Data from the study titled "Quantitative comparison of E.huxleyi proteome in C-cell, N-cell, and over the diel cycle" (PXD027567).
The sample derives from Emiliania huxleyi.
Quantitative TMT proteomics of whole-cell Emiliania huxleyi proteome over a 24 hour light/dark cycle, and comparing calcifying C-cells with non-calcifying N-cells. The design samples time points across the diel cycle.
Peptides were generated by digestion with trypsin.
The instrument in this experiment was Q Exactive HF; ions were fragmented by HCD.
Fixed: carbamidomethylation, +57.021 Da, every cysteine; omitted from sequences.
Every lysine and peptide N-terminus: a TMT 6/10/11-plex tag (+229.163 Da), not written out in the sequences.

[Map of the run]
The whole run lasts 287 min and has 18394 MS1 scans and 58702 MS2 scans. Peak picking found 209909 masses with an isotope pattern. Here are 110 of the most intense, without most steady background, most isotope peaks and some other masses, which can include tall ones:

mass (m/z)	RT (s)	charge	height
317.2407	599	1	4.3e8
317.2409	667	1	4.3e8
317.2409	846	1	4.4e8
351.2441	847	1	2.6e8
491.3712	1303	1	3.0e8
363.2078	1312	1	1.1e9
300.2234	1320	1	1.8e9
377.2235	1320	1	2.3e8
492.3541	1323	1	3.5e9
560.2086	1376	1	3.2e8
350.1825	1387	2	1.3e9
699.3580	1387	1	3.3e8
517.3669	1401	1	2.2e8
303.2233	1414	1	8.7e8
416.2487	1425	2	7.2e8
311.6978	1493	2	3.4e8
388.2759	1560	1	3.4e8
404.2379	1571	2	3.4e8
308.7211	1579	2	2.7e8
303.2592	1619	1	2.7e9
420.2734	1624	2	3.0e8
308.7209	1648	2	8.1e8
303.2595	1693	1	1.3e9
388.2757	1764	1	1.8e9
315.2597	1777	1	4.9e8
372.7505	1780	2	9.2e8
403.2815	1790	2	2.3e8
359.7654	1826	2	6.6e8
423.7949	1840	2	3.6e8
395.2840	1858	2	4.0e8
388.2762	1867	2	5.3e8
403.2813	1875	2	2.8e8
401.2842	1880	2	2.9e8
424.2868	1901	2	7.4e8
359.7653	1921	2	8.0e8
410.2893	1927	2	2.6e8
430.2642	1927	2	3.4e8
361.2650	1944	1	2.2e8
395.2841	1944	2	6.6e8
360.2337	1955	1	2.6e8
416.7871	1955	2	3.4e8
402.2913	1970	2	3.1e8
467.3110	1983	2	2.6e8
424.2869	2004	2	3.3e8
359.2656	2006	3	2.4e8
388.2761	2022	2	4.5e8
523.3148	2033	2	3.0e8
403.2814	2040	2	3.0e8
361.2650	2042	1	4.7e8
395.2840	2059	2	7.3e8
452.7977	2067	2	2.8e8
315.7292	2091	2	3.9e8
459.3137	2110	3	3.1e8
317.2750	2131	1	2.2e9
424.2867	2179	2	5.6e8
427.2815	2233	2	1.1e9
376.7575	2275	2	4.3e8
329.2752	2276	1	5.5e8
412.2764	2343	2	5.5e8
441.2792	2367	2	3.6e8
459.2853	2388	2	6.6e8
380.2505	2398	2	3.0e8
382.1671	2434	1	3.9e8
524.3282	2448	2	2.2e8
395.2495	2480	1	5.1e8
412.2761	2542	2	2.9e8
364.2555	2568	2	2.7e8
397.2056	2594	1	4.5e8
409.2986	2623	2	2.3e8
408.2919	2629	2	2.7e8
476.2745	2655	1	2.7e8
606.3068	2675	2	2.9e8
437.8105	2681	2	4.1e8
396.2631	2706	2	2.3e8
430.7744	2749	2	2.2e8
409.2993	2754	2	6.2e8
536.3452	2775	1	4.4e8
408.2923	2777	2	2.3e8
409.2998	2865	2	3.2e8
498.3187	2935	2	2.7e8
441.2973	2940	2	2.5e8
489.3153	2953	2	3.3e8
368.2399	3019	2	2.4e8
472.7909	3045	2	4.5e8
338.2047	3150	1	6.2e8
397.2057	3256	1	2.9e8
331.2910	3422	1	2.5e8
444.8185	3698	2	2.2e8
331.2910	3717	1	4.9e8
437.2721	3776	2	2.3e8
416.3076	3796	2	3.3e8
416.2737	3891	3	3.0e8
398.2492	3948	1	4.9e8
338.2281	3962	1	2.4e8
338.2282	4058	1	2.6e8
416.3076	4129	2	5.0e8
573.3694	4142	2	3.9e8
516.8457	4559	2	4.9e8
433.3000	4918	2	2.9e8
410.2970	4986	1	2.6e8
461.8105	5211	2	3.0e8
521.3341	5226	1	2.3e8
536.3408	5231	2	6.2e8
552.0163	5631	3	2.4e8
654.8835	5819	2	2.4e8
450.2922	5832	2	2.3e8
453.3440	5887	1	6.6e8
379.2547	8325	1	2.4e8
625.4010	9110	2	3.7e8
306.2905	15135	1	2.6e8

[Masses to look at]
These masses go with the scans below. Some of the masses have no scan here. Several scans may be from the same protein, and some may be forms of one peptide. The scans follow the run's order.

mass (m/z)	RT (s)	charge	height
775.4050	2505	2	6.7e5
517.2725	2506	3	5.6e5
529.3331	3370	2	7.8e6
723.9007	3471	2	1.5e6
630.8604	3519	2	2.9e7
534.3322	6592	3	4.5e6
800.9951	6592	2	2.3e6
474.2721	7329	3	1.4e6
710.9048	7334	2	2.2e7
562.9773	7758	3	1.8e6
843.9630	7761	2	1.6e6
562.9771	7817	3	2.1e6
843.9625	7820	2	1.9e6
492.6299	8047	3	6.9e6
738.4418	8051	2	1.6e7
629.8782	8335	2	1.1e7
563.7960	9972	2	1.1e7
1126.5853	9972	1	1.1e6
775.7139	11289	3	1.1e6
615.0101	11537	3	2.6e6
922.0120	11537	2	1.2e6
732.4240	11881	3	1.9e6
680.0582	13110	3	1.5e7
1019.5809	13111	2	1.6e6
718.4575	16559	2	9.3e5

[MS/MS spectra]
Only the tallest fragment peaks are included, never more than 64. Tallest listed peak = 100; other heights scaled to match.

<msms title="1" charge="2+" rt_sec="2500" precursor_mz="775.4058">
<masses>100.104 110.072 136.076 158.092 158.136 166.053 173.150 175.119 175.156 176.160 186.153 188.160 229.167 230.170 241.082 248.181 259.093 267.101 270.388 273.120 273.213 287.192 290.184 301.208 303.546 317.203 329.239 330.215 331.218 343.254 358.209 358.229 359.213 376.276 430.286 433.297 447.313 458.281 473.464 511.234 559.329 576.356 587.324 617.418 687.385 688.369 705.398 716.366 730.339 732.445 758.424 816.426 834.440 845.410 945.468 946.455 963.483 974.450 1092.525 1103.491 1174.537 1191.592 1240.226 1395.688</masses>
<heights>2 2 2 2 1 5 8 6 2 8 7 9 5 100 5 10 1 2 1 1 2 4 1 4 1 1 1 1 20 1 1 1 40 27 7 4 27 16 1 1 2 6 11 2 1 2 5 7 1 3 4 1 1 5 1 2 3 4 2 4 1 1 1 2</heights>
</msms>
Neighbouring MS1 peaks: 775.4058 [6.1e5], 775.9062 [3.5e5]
Ranked matches:
- EVEEEEEAK (confidence 99%)
Assigned peaks:
| m/z | ion |
|---|---|
| 230.170 | intact tag |
| 359.213 | b1 |
| 376.276 | y1 |
| 447.313 | y2 |
| 331.218 | a1 |
| 458.281 | b2 |
| 587.324 | b3 |
| 716.366 | b4 |
| 430.286 | a2 |
| 576.356 | y3 |
| 705.398 | y4 |
| 845.410 | b5 |
| 241.082 | internal-EE-H2O |
| 1103.491 | b7 |
| 974.450 | b6 |
| 963.483 | y6 |
| 688.369 | y4-NH3 |
| 1092.525 | y7 |
| 559.329 | a3 |
| 946.455 | y6-NH3 |
| 834.440 | y5 |
| 687.385 | y4-H2O |
| 259.093 | internal-EE |
| 1191.592 | y8 |
| 1174.537 | b8 |
| 816.426 | y5-H2O |
| 945.468 | y6-H2O |

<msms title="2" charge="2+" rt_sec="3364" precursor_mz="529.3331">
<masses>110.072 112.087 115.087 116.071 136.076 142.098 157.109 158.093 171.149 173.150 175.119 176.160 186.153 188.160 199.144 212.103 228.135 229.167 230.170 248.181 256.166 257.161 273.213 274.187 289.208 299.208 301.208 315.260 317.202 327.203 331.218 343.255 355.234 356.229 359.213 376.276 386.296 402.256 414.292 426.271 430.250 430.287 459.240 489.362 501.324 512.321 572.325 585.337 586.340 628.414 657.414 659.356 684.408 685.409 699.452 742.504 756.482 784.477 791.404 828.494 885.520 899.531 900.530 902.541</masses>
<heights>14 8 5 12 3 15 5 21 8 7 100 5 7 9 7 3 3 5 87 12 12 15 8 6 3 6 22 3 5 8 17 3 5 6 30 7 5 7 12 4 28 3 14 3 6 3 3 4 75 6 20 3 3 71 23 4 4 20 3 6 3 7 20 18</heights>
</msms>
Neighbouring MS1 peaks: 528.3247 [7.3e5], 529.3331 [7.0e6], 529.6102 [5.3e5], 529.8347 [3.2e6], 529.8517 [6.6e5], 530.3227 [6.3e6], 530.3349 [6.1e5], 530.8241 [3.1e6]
Ranked matches:
- EAVGVVVR (confidence 99%)
Assigned peaks:
| m/z | ion |
|---|---|
| 175.119 | y1 |
| 230.170 | intact tag |
| 586.340 | b4 |
| 685.409 | b5 |
| 359.213 | b1 |
| 430.250 | b2 |
| 699.452 | y7 |
| 158.093 | y1-NH3 |
| 784.477 | b6 |
| 657.414 | a5 |
| 331.218 | a1 |
| 257.161 | y2-NH3 |
| 256.166 | internal-VGV |
| 327.203 | internal-AVGV |
| 112.087 | imm R-NH3 |
| 171.149 | internal-VV-CO |
| 402.256 | a2 |
| 199.144 | internal-VV |
| 274.187 | y2 |
| 501.324 | a3 |
| 356.229 | y3-NH3 |
| 628.414 | y6 |
| 355.234 | internal-VGVV |
| 157.109 | y1-H2O |
| 756.482 | a6 |
| 512.321 | y5-NH3 |
| 228.135 | internal-AVG |

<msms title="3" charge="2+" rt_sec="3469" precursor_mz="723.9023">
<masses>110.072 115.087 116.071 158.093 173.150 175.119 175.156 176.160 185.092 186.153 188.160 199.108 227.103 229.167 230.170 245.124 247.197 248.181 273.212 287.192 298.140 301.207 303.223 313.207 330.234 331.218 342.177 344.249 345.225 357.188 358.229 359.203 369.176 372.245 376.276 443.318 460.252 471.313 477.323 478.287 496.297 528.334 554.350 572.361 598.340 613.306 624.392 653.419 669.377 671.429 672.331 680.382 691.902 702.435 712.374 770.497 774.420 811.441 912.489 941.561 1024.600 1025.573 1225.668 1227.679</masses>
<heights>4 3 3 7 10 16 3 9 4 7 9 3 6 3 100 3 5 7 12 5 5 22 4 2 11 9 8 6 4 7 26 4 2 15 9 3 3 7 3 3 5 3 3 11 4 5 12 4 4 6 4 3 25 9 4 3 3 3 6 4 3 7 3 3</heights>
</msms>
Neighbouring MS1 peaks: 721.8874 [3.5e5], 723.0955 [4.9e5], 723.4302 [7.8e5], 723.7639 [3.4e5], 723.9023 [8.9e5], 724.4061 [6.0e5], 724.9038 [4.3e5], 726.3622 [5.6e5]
Ranked matches:
- QLTVVGGGM(ox)PSR (confidence 99%)
Assigned peaks:
| m/z | ion |
|---|---|
| 230.170 | intact tag |
| 358.229 | b1 |
| 691.902 | p-CH4SO 2+ |
| 175.119 | y1 |
| 330.234 | a1 |
| 572.361 | b3 |
| 342.177 | y3-NH3 |
| 471.313 | b2 |
| 158.093 | y1-NH3 |
| 1025.573 | y11-CH4SO |
| 671.429 | b4 |
| 912.489 | y10-CH4SO |
| 613.306 | y7-CH4SO |
| 712.374 | y8-CH4SO |
| 653.419 | b4-H2O |
| 359.203 | y3 |
| 941.561 | b8 |
| 554.350 | b3-H2O |
| 443.318 | a2 |
| 770.497 | b5 |
| 1024.600 | b9-CH4SO |
| 245.124 | y2-NH3 |
| 811.441 | y9-CH4SO |

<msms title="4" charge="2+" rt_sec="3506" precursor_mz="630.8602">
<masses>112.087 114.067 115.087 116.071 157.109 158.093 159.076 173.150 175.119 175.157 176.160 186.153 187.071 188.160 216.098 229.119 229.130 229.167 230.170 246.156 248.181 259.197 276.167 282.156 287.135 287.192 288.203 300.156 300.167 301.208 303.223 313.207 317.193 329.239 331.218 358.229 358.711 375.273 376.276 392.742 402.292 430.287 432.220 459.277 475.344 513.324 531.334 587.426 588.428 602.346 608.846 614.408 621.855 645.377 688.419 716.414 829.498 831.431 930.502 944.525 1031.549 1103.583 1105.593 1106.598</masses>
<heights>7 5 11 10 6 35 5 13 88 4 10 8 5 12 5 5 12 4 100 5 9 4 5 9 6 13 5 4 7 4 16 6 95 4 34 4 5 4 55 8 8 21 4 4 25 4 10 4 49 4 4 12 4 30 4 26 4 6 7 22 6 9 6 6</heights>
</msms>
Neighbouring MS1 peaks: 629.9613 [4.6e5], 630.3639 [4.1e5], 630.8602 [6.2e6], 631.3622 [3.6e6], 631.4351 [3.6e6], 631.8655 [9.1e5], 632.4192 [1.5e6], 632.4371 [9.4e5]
Ranked matches:
- TVTNAIDAAR (confidence 99%)
Assigned peaks:
| m/z | ion |
|---|---|
| 230.170 | intact tag |
| 317.193 | y3 |
| 175.119 | y1 |
| 158.093 | y1-NH3 |
| 331.218 | b1 |
| 645.377 | b4 |
| 716.414 | b5 |
| 944.525 | b7 |
| 430.287 | b2 |
| 303.223 | a1 |
| 229.130 | y2-NH3 |
| 531.334 | b3 |
| 402.292 | a2 |
| 930.502 | y9 |
| 112.087 | imm R-NH3 |
| 300.167 | y3-NH3 |
| 831.431 | y8 |
| 157.109 | y1-H2O |
| 287.135 | internal-TNA |
| 187.071 | internal-DA |
| 159.076 | internal-DA-CO |
| 216.098 | internal-TN |
| 246.156 | y2 |
| 229.119 | internal-ID |
| 432.220 | y4 |
| 513.324 | b3-H2O |
| 688.419 | a5 |
| 829.498 | b6 |
| 300.156 | internal-AID |
| 621.855 | p-H2O 2+ |

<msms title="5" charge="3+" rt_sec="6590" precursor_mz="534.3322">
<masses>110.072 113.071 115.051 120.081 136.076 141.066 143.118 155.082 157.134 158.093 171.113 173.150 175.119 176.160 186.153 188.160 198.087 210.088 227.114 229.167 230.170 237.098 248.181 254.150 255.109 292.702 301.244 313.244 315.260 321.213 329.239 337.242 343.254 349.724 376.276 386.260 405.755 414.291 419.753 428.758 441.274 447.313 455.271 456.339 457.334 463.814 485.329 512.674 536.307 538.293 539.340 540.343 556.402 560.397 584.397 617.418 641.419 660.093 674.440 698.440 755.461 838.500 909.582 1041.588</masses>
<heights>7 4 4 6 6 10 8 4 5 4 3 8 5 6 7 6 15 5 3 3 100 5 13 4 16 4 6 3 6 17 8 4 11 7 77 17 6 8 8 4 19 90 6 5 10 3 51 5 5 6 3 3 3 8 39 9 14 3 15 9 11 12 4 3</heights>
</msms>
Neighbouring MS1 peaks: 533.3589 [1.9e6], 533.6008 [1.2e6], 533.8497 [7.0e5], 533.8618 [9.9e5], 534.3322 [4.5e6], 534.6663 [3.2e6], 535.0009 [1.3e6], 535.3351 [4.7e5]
Ranked matches:
- VGVVGGGTAGGLAK (confidence 99%)
Assigned peaks:
| m/z | ion |
|---|---|
| 230.170 | intact tag |
| 447.313 | y2 |
| 376.276 | y1 |
| 485.329 | b3 |
| 584.397 | b4 |
| 386.260 | b2 |
| 674.440 | y5 |
| 641.419 | b5 |
| 838.500 | b8-H2O |
| 755.461 | b7 |
| 457.334 | a3 |
| 617.418 | y4 |
| 698.440 | b6 |
| 560.397 | y3 |
| 329.239 | b1 |
| 143.118 | internal-GL-CO |
| 301.244 | a1 |
| 115.051 | internal-GG |
| 1041.588 | b11 |
| 171.113 | internal-GL |
| 556.402 | a4 |

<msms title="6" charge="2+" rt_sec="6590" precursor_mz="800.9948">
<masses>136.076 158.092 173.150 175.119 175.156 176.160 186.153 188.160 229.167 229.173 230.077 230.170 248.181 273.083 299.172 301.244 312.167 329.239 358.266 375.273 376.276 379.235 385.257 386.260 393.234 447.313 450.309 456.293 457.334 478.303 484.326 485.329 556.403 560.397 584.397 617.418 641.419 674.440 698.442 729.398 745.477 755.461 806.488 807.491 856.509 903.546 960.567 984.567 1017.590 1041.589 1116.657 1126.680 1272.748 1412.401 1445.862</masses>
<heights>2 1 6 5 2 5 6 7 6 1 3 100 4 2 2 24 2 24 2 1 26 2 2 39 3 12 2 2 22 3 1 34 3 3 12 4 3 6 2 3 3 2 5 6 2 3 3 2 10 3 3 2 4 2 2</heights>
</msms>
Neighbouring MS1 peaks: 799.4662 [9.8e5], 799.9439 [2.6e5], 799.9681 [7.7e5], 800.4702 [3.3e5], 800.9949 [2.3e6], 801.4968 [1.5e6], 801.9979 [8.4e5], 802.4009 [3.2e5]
The same neutral mass as scan 5, at another charge and at about the same time. Recurring here: that scan's b6, b7, b11, y1, y2, y3, y4 and y5.
Ranked matches:
- VGVVGGGTAGGLAK (confidence 99%)
Assigned peaks:
| m/z | ion |
|---|---|
| 230.170 | intact tag |
| 386.260 | b2 |
| 485.329 | b3 |
| 376.276 | y1 |
| 301.244 | a1 |
| 329.239 | b1 |
| 457.334 | a3 |
| 447.313 | y2 |
| 584.397 | b4 |
| 1017.590 | y10 |
| 674.440 | y5 |
| 617.418 | y4 |
| 1272.748 | y13 |
| 556.403 | a4 |
| 960.567 | y9 |
| 560.397 | y3 |
| 745.477 | y6 |
| 1041.589 | b11 |
| 641.419 | b5 |
| 1116.657 | y11 |
| 903.546 | y8 |
| 856.509 | b8 |
| 755.461 | b7 |
| 984.567 | b10 |
| 299.172 | internal-AGGL |
| 698.442 | b6 |
| 358.266 | a2 |

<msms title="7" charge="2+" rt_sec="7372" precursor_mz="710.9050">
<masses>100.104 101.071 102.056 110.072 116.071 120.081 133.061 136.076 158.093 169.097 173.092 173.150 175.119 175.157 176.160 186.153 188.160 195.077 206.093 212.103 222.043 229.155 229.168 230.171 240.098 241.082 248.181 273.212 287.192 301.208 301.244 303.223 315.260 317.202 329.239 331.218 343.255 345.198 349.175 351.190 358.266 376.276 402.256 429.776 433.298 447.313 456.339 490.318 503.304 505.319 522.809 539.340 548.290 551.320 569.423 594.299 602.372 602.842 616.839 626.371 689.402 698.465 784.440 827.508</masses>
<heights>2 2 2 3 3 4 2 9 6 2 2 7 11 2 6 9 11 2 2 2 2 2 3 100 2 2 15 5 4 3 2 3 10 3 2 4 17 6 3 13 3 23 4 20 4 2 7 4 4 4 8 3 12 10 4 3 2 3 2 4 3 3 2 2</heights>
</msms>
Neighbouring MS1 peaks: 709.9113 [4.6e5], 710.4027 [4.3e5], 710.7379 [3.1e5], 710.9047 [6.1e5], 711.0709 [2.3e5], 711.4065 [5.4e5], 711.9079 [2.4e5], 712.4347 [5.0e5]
Ranked matches:
- LLLEEQQYR (confidence 98%)
Assigned peaks:
| m/z | ion |
|---|---|
| 230.171 | intact tag |
| 343.255 | b1 |
| 175.119 | y1 |
| 315.260 | a1 |
| 136.076 | imm Y |
| 456.339 | b2 |
| 158.093 | y1-NH3 |
| 569.423 | b3 |
| 698.465 | b4 |
| 594.299 | y4 |
| 102.056 | imm E |
| 827.508 | b5 |
| 101.071 | imm Q |

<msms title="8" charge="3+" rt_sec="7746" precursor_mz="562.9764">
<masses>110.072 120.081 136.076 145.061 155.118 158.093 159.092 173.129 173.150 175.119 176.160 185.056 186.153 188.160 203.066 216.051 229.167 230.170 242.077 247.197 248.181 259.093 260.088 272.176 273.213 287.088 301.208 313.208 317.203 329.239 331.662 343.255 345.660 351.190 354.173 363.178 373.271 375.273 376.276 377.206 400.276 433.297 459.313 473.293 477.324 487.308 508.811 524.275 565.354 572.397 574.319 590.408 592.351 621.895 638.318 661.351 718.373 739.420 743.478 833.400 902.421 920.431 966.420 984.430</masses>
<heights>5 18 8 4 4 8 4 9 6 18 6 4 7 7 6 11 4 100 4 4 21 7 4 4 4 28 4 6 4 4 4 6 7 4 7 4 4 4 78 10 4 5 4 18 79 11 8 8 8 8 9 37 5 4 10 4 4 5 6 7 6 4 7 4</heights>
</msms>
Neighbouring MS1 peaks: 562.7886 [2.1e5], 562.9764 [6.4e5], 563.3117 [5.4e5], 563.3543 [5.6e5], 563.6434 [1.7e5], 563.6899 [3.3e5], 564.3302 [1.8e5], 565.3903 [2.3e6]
Ranked matches:
- M(ox)FNSGDSILTK (confidence 99%)
Assigned peaks:
| m/z | ion |
|---|---|
| 230.170 | intact tag |
| 477.324 | y2 |
| 376.276 | y1 |
| 590.408 | y3 |
| 120.081 | imm F |
| 377.206 | b1 |
| 638.318 | b3 |
| 574.319 | b3-CH4SO |
| 572.397 | y3-H2O |
| 524.275 | b2 |
| 833.400 | b6-CH4SO |
| 966.420 | b7-H2O |
| 920.431 | b7-CH4SO |
| 260.088 | internal-SGD |
| 984.430 | b7 |
| 718.373 | b5-CH4SO |
| 459.313 | y2-H2O |
| 242.077 | internal-SGD-H2O |
| 661.351 | b4-CH4SO |

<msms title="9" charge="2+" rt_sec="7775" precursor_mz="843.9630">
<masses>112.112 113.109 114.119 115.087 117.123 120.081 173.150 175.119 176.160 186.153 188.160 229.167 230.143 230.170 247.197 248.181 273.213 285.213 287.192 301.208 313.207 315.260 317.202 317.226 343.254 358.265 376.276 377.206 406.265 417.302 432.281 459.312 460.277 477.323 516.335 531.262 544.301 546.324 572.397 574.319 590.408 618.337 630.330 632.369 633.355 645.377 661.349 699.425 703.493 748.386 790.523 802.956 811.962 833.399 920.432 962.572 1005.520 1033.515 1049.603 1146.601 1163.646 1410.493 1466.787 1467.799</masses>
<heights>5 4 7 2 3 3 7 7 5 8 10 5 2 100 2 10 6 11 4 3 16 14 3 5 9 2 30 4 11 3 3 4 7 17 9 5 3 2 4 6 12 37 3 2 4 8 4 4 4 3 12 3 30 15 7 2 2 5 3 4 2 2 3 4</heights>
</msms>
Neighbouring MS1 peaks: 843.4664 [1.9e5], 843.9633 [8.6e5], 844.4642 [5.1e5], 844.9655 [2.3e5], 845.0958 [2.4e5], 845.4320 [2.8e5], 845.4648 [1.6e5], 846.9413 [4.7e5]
The same neutral mass as scan 8, at another charge and at about the same time. Shared peaks include scan 8's b1, y1, y2 and y3.
Ranked matches:
- M(ox)FNSGDSILTK (confidence 99%)
Assigned peaks:
| m/z | ion |
|---|---|
| 230.170 | intact tag |
| 811.962 | p-CH4SO 2+ |
| 376.276 | y1 |
| 477.323 | y2 |
| 833.399 | b6-CH4SO |
| 590.408 | y3 |
| 790.523 | y5 |
| 460.277 | b2-CH4SO |
| 920.432 | b7-CH4SO |
| 574.319 | b3-CH4SO |
| 1033.515 | b8-CH4SO |
| 703.493 | y4 |
| 459.312 | y2-H2O |
| 572.397 | y3-H2O |
| 1146.601 | b9-CH4SO |
| 377.206 | b1 |
| 661.349 | b4-CH4SO |
| 120.081 | imm F |
| 1049.603 | y8 |
| 1163.646 | y9 |
| 962.572 | y7 |
| 358.265 | y1-H2O |

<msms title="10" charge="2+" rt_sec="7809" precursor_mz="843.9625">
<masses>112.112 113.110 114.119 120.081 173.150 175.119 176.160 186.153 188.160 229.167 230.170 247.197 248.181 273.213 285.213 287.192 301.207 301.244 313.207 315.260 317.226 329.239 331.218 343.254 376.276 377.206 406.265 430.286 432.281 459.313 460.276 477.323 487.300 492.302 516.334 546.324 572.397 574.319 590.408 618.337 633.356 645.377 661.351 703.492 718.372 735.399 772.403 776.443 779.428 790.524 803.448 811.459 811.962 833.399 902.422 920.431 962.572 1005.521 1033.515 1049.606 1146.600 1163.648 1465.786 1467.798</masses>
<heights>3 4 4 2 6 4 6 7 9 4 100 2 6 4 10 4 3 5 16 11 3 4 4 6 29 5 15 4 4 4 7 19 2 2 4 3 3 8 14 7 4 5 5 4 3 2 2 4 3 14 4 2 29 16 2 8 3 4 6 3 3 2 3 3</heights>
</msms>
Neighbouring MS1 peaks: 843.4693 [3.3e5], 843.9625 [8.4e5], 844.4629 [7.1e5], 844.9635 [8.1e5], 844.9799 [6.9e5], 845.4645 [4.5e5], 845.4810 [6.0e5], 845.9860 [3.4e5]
The same precursor as scan 9. Recurring here: that scan's y1, y2, y3, y4, y5, y7, y8 and y9.
Ranked matches:
- M(ox)FNSGDSILTK (confidence 99%)
Assigned peaks:
| m/z | ion |
|---|---|
| 230.170 | intact tag |
| 811.962 | p-CH4SO 2+ |
| 376.276 | y1 |
| 477.323 | y2 |
| 833.399 | b6-CH4SO |
| 590.408 | y3 |
| 790.524 | y5 |
| 920.431 | b7-CH4SO |
| 574.319 | b3-CH4SO |
| 460.276 | b2-CH4SO |
| 1033.515 | b8-CH4SO |
| 377.206 | b1 |
| 661.351 | b4-CH4SO |
| 459.313 | y2-H2O |
| 703.492 | y4 |
| 962.572 | y7 |
| 1146.600 | b9-CH4SO |
| 1049.606 | y8 |
| 572.397 | y3-H2O |
| 718.372 | b5-CH4SO |
| 1163.648 | y9 |
| 120.081 | imm F |

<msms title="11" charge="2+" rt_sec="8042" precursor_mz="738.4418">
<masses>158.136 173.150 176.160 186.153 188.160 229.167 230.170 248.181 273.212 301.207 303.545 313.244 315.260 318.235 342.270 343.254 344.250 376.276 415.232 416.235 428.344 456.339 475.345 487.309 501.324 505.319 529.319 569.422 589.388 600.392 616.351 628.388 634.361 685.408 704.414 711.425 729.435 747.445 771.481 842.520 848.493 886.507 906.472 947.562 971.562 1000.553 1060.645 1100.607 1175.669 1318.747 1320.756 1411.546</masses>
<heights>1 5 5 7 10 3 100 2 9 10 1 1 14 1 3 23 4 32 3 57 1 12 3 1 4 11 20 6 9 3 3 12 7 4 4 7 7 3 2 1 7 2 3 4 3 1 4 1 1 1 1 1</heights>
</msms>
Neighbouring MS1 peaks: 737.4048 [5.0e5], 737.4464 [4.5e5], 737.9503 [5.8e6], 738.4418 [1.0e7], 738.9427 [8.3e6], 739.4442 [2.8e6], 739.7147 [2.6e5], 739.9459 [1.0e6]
Ranked matches:
- ADLVTIEEK (confidence 99%)
Assigned peaks:
| m/z | ion |
|---|---|
| 230.170 | intact tag |
| 416.235 | b2 |
| 376.276 | y1 |
| 529.319 | b3 |
| 628.388 | b4 |
| 505.319 | y2 |
| 301.207 | b1 |
| 273.212 | a1 |
| 729.435 | b5 |
| 848.493 | y5 |
| 711.425 | b5-H2O |
| 634.361 | y3 |
| 501.324 | a3 |
| 947.562 | y6 |
| 1060.645 | y7 |
| 600.392 | a4 |
| 747.445 | y4 |
| 616.351 | y3-H2O |
| 971.562 | b7 |
| 487.309 | y2-H2O |
| 1100.607 | b8 |
| 1175.669 | y8 |
| 842.520 | b6 |

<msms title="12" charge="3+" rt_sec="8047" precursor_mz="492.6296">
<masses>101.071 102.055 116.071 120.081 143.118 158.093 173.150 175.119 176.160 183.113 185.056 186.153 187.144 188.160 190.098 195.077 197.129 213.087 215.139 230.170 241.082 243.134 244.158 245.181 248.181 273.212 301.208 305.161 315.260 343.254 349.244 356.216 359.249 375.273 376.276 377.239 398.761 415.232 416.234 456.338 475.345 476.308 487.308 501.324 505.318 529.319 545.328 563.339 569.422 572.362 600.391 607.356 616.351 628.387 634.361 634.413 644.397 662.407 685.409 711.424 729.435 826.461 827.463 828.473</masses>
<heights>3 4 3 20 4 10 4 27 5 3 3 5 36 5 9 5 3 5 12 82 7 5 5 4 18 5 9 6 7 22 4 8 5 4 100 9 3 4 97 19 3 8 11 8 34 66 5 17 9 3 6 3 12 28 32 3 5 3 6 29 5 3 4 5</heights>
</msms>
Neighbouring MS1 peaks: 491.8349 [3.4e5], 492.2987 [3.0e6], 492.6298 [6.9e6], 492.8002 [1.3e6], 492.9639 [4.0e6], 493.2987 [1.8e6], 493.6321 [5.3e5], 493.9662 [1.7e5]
Same neutral mass as scan 11, at another charge and at about the same time. The peaks in common include scan 11's b1, b2, b3, b4, b5, y1, y2 and y3.
Ranked matches:
- ADLVTIEEK (confidence 99%)
Assigned peaks:
| m/z | ion |
|---|---|
| 376.276 | y1 |
| 416.234 | b2 |
| 230.170 | intact tag |
| 529.319 | b3 |
| 187.144 | internal-TI-CO |
| 505.318 | y2 |
| 634.361 | y3 |
| 711.424 | b5-H2O |
| 628.387 | b4 |
| 215.139 | internal-TI |
| 616.351 | y3-H2O |
| 487.308 | y2-H2O |
| 301.208 | b1 |
| 501.324 | a3 |
| 600.391 | a4 |
| 244.158 | y2-H2O 2+ |
| 243.134 | internal-IE |
| 729.435 | b5 |
| 273.212 | a1 |
| 359.249 | y1-NH3 |
| 102.055 | imm E |
| 197.129 | internal-TI-H2O |

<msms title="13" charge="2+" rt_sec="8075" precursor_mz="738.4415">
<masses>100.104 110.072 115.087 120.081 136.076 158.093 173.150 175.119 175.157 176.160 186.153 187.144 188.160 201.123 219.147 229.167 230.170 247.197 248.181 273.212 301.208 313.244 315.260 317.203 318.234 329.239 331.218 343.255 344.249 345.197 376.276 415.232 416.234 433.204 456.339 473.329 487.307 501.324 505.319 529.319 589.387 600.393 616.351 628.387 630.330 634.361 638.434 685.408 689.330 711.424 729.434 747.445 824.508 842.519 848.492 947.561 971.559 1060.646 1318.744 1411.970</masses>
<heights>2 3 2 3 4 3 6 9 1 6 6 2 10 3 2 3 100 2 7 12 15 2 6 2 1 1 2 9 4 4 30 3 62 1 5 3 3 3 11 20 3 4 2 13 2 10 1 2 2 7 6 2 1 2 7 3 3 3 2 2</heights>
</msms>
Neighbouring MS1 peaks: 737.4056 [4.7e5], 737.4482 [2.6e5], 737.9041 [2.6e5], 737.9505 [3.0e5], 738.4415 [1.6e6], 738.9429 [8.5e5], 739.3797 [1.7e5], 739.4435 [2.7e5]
Same precursor as scan 11. Shared peaks include that scan's b7, y1, y2, y3, y4, y5, y6 and y7.
Ranked matches:
- ADLVTIEEK (confidence 99%)
Assigned peaks:
| m/z | ion |
|---|---|
| 230.170 | intact tag |
| 416.234 | b2 |
| 376.276 | y1 |
| 529.319 | b3 |
| 301.208 | b1 |
| 628.387 | b4 |
| 273.212 | a1 |
| 505.319 | y2 |
| 634.361 | y3 |
| 711.424 | b5-H2O |
| 848.492 | y5 |
| 729.434 | b5 |
| 600.393 | a4 |
| 971.559 | b7 |
| 201.123 | internal-VT |
| 947.561 | y6 |
| 487.307 | y2-H2O |
| 501.324 | a3 |
| 1060.646 | y7 |
| 747.445 | y4 |
| 842.519 | b6 |
| 616.351 | y3-H2O |
| 824.508 | b6-H2O |

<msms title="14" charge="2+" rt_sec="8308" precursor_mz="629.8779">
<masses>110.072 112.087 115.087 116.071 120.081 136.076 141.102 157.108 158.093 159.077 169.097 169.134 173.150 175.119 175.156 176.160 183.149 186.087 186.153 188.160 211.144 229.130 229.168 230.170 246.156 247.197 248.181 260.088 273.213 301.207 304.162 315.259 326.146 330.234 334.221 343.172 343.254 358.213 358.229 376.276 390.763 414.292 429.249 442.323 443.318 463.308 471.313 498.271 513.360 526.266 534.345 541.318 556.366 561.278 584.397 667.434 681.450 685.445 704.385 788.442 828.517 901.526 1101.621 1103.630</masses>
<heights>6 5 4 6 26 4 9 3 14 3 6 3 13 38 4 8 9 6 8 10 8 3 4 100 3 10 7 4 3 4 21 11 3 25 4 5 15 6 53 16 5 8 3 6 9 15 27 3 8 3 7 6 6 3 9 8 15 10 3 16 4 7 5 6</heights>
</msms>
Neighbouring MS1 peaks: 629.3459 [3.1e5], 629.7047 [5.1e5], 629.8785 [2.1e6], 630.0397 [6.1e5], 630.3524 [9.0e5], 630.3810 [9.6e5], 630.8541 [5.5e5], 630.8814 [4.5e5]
Ranked matches:
- QLPLFANAR (confidence 99%)
Assigned peaks:
| m/z | ion |
|---|---|
| 230.170 | intact tag |
| 358.229 | b1 |
| 175.119 | y1 |
| 471.313 | b2 |
| 120.081 | imm F |
| 330.234 | a1 |
| 788.442 | y7 |
| 681.450 | b4 |
| 158.093 | y1-NH3 |
| 443.318 | a2 |
| 901.526 | y8 |
| 358.213 | internal-PLF |
| 112.087 | imm R-NH3 |
| 343.172 | y3-NH3 |
| 828.517 | b5 |
| 429.249 | internal-PLFA |
| 246.156 | y2 |
| 229.130 | y2-NH3 |
| 157.108 | y1-H2O |
| 561.278 | y5-NH3 |

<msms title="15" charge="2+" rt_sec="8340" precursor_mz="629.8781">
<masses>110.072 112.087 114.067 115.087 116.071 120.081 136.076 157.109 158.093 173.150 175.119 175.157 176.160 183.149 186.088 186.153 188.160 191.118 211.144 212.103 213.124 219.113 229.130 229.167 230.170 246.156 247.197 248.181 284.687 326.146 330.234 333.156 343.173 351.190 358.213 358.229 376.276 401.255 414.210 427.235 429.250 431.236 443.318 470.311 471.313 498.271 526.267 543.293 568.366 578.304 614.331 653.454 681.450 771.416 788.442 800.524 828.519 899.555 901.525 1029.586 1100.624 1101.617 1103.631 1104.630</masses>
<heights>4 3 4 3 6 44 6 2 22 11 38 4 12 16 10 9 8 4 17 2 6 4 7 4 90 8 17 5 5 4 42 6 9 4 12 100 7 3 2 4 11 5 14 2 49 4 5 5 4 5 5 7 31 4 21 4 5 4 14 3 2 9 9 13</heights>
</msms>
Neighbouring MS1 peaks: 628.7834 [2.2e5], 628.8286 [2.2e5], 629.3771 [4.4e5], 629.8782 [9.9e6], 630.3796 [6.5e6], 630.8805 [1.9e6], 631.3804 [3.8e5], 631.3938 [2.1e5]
Same precursor as scan 14. Shared peaks include scan 14's b1, b2, b4, b5, y1, y2, y7 and y8.
Ranked matches:
- QLPLFANAR (confidence 99%)
Assigned peaks:
| m/z | ion |
|---|---|
| 358.229 | b1 |
| 230.170 | intact tag |
| 471.313 | b2 |
| 120.081 | imm F |
| 330.234 | a1 |
| 175.119 | y1 |
| 681.450 | b4 |
| 158.093 | y1-NH3 |
| 788.442 | y7 |
| 211.144 | internal-LP |
| 183.149 | internal-LP-CO |
| 443.318 | a2 |
| 901.525 | y8 |
| 358.213 | internal-PLF |
| 429.250 | internal-PLFA |
| 186.088 | internal-AN |
| 343.173 | y3-NH3 |
| 246.156 | y2 |
| 653.454 | a4 |
| 229.130 | y2-NH3 |
| 333.156 | internal-FAN |
| 614.331 | internal-PLFANA |
| 828.519 | b5 |
| 543.293 | internal-PLFAN |
| 431.236 | y4 |
| 578.304 | y5 |
| 191.118 | internal-FA-CO |
| 771.416 | y7-NH3 |
| 568.366 | b3 |
| 219.113 | internal-FA |
| 800.524 | a5 |
| 899.555 | b6 |
| 112.087 | imm R-NH3 |
| 414.210 | y4-NH3 |
| 157.109 | y1-H2O |

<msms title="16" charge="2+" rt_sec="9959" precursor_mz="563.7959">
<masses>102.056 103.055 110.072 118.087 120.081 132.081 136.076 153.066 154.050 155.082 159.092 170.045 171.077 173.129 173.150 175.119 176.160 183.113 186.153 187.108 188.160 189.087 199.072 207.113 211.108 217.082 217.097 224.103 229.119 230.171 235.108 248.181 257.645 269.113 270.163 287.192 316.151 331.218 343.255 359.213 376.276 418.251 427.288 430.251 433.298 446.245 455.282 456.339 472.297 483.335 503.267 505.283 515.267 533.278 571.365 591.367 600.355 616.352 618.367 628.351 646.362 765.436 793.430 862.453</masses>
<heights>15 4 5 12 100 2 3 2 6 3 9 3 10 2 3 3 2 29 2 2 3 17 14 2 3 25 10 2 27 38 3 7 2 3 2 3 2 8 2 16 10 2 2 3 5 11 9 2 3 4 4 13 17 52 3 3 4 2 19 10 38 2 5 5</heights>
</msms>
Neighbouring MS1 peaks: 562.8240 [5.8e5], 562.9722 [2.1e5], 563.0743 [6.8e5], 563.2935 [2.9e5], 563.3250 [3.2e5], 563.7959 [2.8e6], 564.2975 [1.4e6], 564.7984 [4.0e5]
Ranked matches:
- ESSLFSEV (confidence 85%)
Assigned peaks:
| m/z | ion |
|---|---|
| 120.081 | imm F |
| 533.278 | b3 |
| 646.362 | b4 |
| 230.171 | intact tag |
| 229.119 | y2-H2O |
| 217.082 | internal-SE |
| 618.367 | a4 |
| 189.087 | internal-SE-CO |
| 515.267 | b3-H2O |
| 359.213 | b1 |
| 102.056 | imm E |
| 199.072 | internal-SE-H2O |
| 505.283 | a3 |
| 118.087 | y1 |
| 446.245 | b2 |
| 217.097 | internal-FS-H2O |
| 628.351 | b4-H2O |
| 331.218 | a1 |
| 862.453 | b6-H2O |
| 793.430 | b5 |
| 235.108 | internal-FS |
| 207.113 | internal-FS-CO |
| 418.251 | a2 |
| 316.151 | y3-H2O |
| 765.436 | a5 |

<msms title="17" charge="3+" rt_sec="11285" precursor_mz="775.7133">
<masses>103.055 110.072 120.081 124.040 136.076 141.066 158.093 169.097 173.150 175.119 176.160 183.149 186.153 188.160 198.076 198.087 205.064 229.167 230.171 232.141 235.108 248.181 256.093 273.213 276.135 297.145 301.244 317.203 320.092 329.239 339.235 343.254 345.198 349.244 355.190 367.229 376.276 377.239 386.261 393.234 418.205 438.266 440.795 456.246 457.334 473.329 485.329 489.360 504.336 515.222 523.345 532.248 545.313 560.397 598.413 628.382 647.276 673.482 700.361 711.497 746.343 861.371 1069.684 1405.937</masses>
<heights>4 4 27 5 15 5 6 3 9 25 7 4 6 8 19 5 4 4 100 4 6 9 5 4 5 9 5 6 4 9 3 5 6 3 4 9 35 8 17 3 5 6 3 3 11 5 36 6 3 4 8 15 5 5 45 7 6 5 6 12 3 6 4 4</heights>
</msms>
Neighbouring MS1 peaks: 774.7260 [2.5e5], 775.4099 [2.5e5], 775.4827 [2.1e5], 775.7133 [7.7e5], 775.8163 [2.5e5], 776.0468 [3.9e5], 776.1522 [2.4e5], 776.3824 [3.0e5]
Ranked matches:
- VGVLLGTGM(ox)DFEDVDNGADR (confidence 99%)
Assigned peaks:
| m/z | ion |
|---|---|
| 230.171 | intact tag |
| 598.413 | b4 |
| 485.329 | b3 |
| 120.081 | imm F |
| 175.119 | y1 |
| 386.261 | b2 |
| 532.248 | y5 |
| 711.497 | b5 |
| 457.334 | a3 |
| 329.239 | b1 |
| 158.093 | y1-NH3 |
| 647.276 | y6 |
| 861.371 | y8 |
| 301.244 | a1 |
| 418.205 | y4 |
| 320.092 | internal-GM(ox)D |
| 515.222 | y5-NH3 |
| 746.343 | y7 |

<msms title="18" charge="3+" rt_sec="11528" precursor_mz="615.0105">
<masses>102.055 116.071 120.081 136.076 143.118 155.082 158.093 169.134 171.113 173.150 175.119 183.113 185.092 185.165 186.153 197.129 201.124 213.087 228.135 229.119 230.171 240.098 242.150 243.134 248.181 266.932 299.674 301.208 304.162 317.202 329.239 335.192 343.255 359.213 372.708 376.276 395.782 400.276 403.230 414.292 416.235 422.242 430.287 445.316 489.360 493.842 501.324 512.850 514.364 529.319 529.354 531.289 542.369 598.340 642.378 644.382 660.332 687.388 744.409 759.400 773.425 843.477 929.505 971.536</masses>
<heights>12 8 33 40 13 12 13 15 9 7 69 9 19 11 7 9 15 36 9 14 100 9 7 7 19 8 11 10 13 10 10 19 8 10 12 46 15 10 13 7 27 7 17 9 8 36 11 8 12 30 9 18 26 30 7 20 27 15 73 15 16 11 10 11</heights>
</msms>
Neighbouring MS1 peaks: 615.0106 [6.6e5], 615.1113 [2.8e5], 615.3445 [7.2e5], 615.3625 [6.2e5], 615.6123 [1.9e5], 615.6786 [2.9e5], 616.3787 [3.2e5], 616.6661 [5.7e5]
Ranked matches:
- EGISAGVAGLVEQVER (confidence 99%)
Assigned peaks:
| m/z | ion |
|---|---|
| 230.171 | intact tag |
| 744.409 | b6 |
| 175.119 | y1 |
| 598.340 | b4-H2O |
| 529.319 | b3 |
| 416.235 | b2 |
| 660.332 | y5 |
| 531.289 | y4 |
| 687.388 | b5 |
| 759.400 | y6 |
| 304.162 | y2 |
| 158.093 | y1-NH3 |
| 403.230 | y3 |
| 102.055 | imm E |
| 971.536 | b9 |
| 501.324 | a3 |
| 843.477 | b7 |
| 359.213 | b1 |
| 929.505 | y8 |
| 228.135 | internal-AGV |
| 242.150 | internal-AGL |

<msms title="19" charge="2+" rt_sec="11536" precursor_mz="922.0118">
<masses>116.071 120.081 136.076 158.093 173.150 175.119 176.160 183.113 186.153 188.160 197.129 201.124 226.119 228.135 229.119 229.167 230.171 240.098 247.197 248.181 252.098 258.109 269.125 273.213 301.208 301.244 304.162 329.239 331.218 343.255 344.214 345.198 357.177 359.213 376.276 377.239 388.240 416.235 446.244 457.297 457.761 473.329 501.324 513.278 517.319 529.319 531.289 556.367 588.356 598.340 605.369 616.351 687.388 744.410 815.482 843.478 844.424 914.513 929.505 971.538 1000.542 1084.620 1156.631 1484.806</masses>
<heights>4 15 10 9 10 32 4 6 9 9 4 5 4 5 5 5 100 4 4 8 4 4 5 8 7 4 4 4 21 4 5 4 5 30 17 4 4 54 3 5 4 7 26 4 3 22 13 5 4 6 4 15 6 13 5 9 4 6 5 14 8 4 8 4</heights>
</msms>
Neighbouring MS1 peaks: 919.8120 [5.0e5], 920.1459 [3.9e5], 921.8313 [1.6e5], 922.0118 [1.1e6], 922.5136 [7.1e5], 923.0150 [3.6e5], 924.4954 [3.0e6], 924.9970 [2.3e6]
Same neutral mass as scan 18, in a different charge state and at about the same time. Recurring here: scan 18's b5, b6, b7, b9, y1, y2, y4 and y8.
Ranked matches:
- EGISAGVAGLVEQVER (confidence 99%)
Assigned peaks:
| m/z | ion |
|---|---|
| 230.171 | intact tag |
| 416.235 | b2 |
| 175.119 | y1 |
| 359.213 | b1 |
| 501.324 | a3 |
| 529.319 | b3 |
| 331.218 | a1 |
| 616.351 | b4 |
| 971.538 | b9 |
| 744.410 | b6 |
| 531.289 | y4 |
| 158.093 | y1-NH3 |
| 843.478 | b7 |
| 1000.542 | y9 |
| 1156.631 | y11 |
| 598.340 | b4-H2O |
| 687.388 | b5 |
| 183.113 | internal-IS-H2O |
| 914.513 | b8 |
| 229.119 | internal-VE |
| 228.135 | internal-QV |
| 201.124 | internal-IS |
| 929.505 | y8 |
| 357.177 | internal-VEQ |
| 815.482 | a7 |
| 1084.620 | b10 |
| 240.098 | internal-EQ-H2O |
| 1484.806 | y15 |
| 388.240 | a2 |
| 513.278 | y4-H2O |
| 304.162 | y2 |
| 588.356 | a4 |
| 258.109 | internal-EQ |

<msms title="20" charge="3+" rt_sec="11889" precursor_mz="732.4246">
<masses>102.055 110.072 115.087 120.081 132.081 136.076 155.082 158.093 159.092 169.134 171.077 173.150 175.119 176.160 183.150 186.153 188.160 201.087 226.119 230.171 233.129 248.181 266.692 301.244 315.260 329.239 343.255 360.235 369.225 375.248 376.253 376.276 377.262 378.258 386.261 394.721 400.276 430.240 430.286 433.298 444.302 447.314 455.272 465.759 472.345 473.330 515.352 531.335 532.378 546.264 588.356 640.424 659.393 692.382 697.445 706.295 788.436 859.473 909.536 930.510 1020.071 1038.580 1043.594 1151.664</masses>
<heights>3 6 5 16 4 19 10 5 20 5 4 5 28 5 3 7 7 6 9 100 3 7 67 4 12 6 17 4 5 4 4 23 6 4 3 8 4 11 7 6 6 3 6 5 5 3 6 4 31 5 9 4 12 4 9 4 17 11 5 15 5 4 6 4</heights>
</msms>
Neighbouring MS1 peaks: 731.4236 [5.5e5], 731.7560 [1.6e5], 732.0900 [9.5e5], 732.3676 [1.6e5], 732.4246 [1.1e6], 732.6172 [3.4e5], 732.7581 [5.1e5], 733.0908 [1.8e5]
Ranked matches:
- LTSGAEAALLEYVDKR selected as M+1 (confidence 99%)
Assigned peaks:
| m/z | ion |
|---|---|
| 230.171 | intact tag |
| 266.692 | y2 2+ |
| 532.378 | y2 |
| 175.119 | y1 |
| 136.076 | imm Y |
| 788.436 | b6 |
| 343.255 | b1 |
| 930.510 | b8 |
| 659.393 | b5 |
| 315.260 | a1 |
| 859.473 | b7 |
| 588.356 | b4 |
| 201.087 | internal-AE |
| 515.352 | y2-NH3 |
| 444.302 | b2 |
| 1043.594 | b9 |
| 455.272 | y5 2+ |
| 158.093 | y1-NH3 |
| 909.536 | y5 |
| 531.335 | b3 |
| 1038.580 | y6 |
| 1151.664 | y7 |
| 102.055 | imm E |

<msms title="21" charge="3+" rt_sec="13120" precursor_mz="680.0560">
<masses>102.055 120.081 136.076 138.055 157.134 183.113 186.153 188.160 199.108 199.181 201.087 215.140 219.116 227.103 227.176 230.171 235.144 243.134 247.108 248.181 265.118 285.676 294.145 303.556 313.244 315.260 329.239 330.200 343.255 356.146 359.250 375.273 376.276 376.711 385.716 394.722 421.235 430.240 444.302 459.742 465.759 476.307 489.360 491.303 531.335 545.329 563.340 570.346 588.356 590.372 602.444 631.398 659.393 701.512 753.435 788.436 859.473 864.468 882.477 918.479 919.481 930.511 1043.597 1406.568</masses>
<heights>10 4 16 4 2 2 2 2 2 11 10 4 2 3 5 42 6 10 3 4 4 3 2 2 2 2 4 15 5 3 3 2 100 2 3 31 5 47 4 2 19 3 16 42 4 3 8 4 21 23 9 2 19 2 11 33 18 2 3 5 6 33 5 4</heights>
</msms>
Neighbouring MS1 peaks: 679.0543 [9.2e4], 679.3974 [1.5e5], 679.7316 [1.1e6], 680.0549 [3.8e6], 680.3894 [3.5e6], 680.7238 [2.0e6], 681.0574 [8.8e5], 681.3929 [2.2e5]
Ranked matches:
- LTSGAEAALLEYVDK (confidence 99%)
Assigned peaks:
| m/z | ion |
|---|---|
| 376.276 | y1 |
| 491.303 | y2 |
| 230.171 | intact tag |
| 788.436 | b6 |
| 930.511 | b8 |
| 590.372 | y3 |
| 588.356 | b4 |
| 659.393 | b5 |
| 859.473 | b7 |
| 136.076 | imm Y |
| 199.181 | internal-LL-CO |
| 753.435 | y4 |
| 102.055 | imm E |
| 243.134 | internal-LE |
| 201.087 | internal-AE |
| 343.255 | b1 |
| 1043.597 | b9 |
| 227.176 | internal-LL |
| 570.346 | b4-H2O |
| 215.140 | internal-LE-CO |
| 531.335 | b3 |
| 444.302 | b2 |
| 359.250 | y1-NH3 |
| 882.477 | y5 |
| 315.260 | a1 |
| 631.398 | a5 |
| 864.468 | y5-H2O |
Likely co-fragmented peptide: VFSPEEISAM(ox)VLIK (3+, m/z 679.73): b2 476.307, y2 489.360, b3 563.340, y3 602.444, y4 701.512, b6 918.479

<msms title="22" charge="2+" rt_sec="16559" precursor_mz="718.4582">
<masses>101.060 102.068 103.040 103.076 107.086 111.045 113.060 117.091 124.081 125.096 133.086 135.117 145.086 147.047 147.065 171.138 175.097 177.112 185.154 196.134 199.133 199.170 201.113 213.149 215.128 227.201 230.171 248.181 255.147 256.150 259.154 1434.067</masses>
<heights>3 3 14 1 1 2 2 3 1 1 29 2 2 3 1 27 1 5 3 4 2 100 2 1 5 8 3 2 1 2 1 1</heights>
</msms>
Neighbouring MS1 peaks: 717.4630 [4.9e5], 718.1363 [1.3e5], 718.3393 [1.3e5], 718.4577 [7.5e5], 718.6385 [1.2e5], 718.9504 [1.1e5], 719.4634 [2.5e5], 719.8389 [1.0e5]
Ranked matches: no peptide assigned

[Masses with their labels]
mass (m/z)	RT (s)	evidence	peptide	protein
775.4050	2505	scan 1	EVEEEEEAK	a variant or close relative of Alcohol dehydrogenase-like N-terminal domain-containing protein (R1BBK2)
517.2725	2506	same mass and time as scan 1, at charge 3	EVEEEEEAK	a variant or close relative of Alcohol dehydrogenase-like N-terminal domain-containing protein (R1BBK2)
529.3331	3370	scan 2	EAVGVVVR	Alcohol dehydrogenase-like N-terminal domain-containing protein (R1BBK2)
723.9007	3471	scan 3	QLTVVGGGM(ox)PSR	Alcohol dehydrogenase-like N-terminal domain-containing protein (R1BBK2)
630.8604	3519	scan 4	TVTNAIDAAR	cbbx
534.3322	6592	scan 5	VGVVGGGTAGGLAK	Alcohol dehydrogenase-like N-terminal domain-containing protein (R1BBK2)
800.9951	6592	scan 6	VGVVGGGTAGGLAK	Alcohol dehydrogenase-like N-terminal domain-containing protein (R1BBK2)
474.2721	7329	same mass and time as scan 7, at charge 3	LLLEEQQYR	cbbx
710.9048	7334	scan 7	LLLEEQQYR	cbbx
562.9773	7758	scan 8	M(ox)FNSGDSILTK	cbbx
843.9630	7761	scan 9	M(ox)FNSGDSILTK	cbbx
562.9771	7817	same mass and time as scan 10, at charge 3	M(ox)FNSGDSILTK	cbbx
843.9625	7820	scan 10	M(ox)FNSGDSILTK	cbbx
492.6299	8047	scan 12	ADLVTIEEK	cbbx
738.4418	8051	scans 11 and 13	ADLVTIEEK	cbbx
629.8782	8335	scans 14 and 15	QLPLFANAR	cbbx
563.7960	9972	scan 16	ESSLFSEV	cbbx
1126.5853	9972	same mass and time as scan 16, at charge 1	ESSLFSEV	cbbx
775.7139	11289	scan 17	VGVLLGTGM(ox)DFEDVDNGADR	Alcohol dehydrogenase-like N-terminal domain-containing protein (R1BBK2)
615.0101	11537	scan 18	EGISAGVAGLVEQVER	a variant or close relative of Alcohol dehydrogenase-like N-terminal domain-containing protein (R1BBK2)
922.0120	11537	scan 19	EGISAGVAGLVEQVER	a variant or close relative of Alcohol dehydrogenase-like N-terminal domain-containing protein (R1BBK2)
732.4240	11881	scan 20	LTSGAEAALLEYVDKR selected as M+1	cbbx
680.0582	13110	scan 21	LTSGAEAALLEYVDK	cbbx
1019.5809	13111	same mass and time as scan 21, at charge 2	LTSGAEAALLEYVDK	cbbx
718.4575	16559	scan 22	unknown	-

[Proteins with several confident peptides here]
- Scans 1, 2, 3, 5, 6, 17, 18 and 19: 6 peptides of Alcohol dehydrogenase-like N-terminal domain-containing protein (EMIHUDRAFT_461839, R1BBK2) or of its close relatives.
- Scans 4, 7, 8, 9, 10, 11, 12, 13, 14, 15, 16, 20 and 21: 8 peptides of CbbX (cbbx, Q4G379). These scans cover residues 209-233, 235-253, 260-279 and 283-290 of its 290 residues.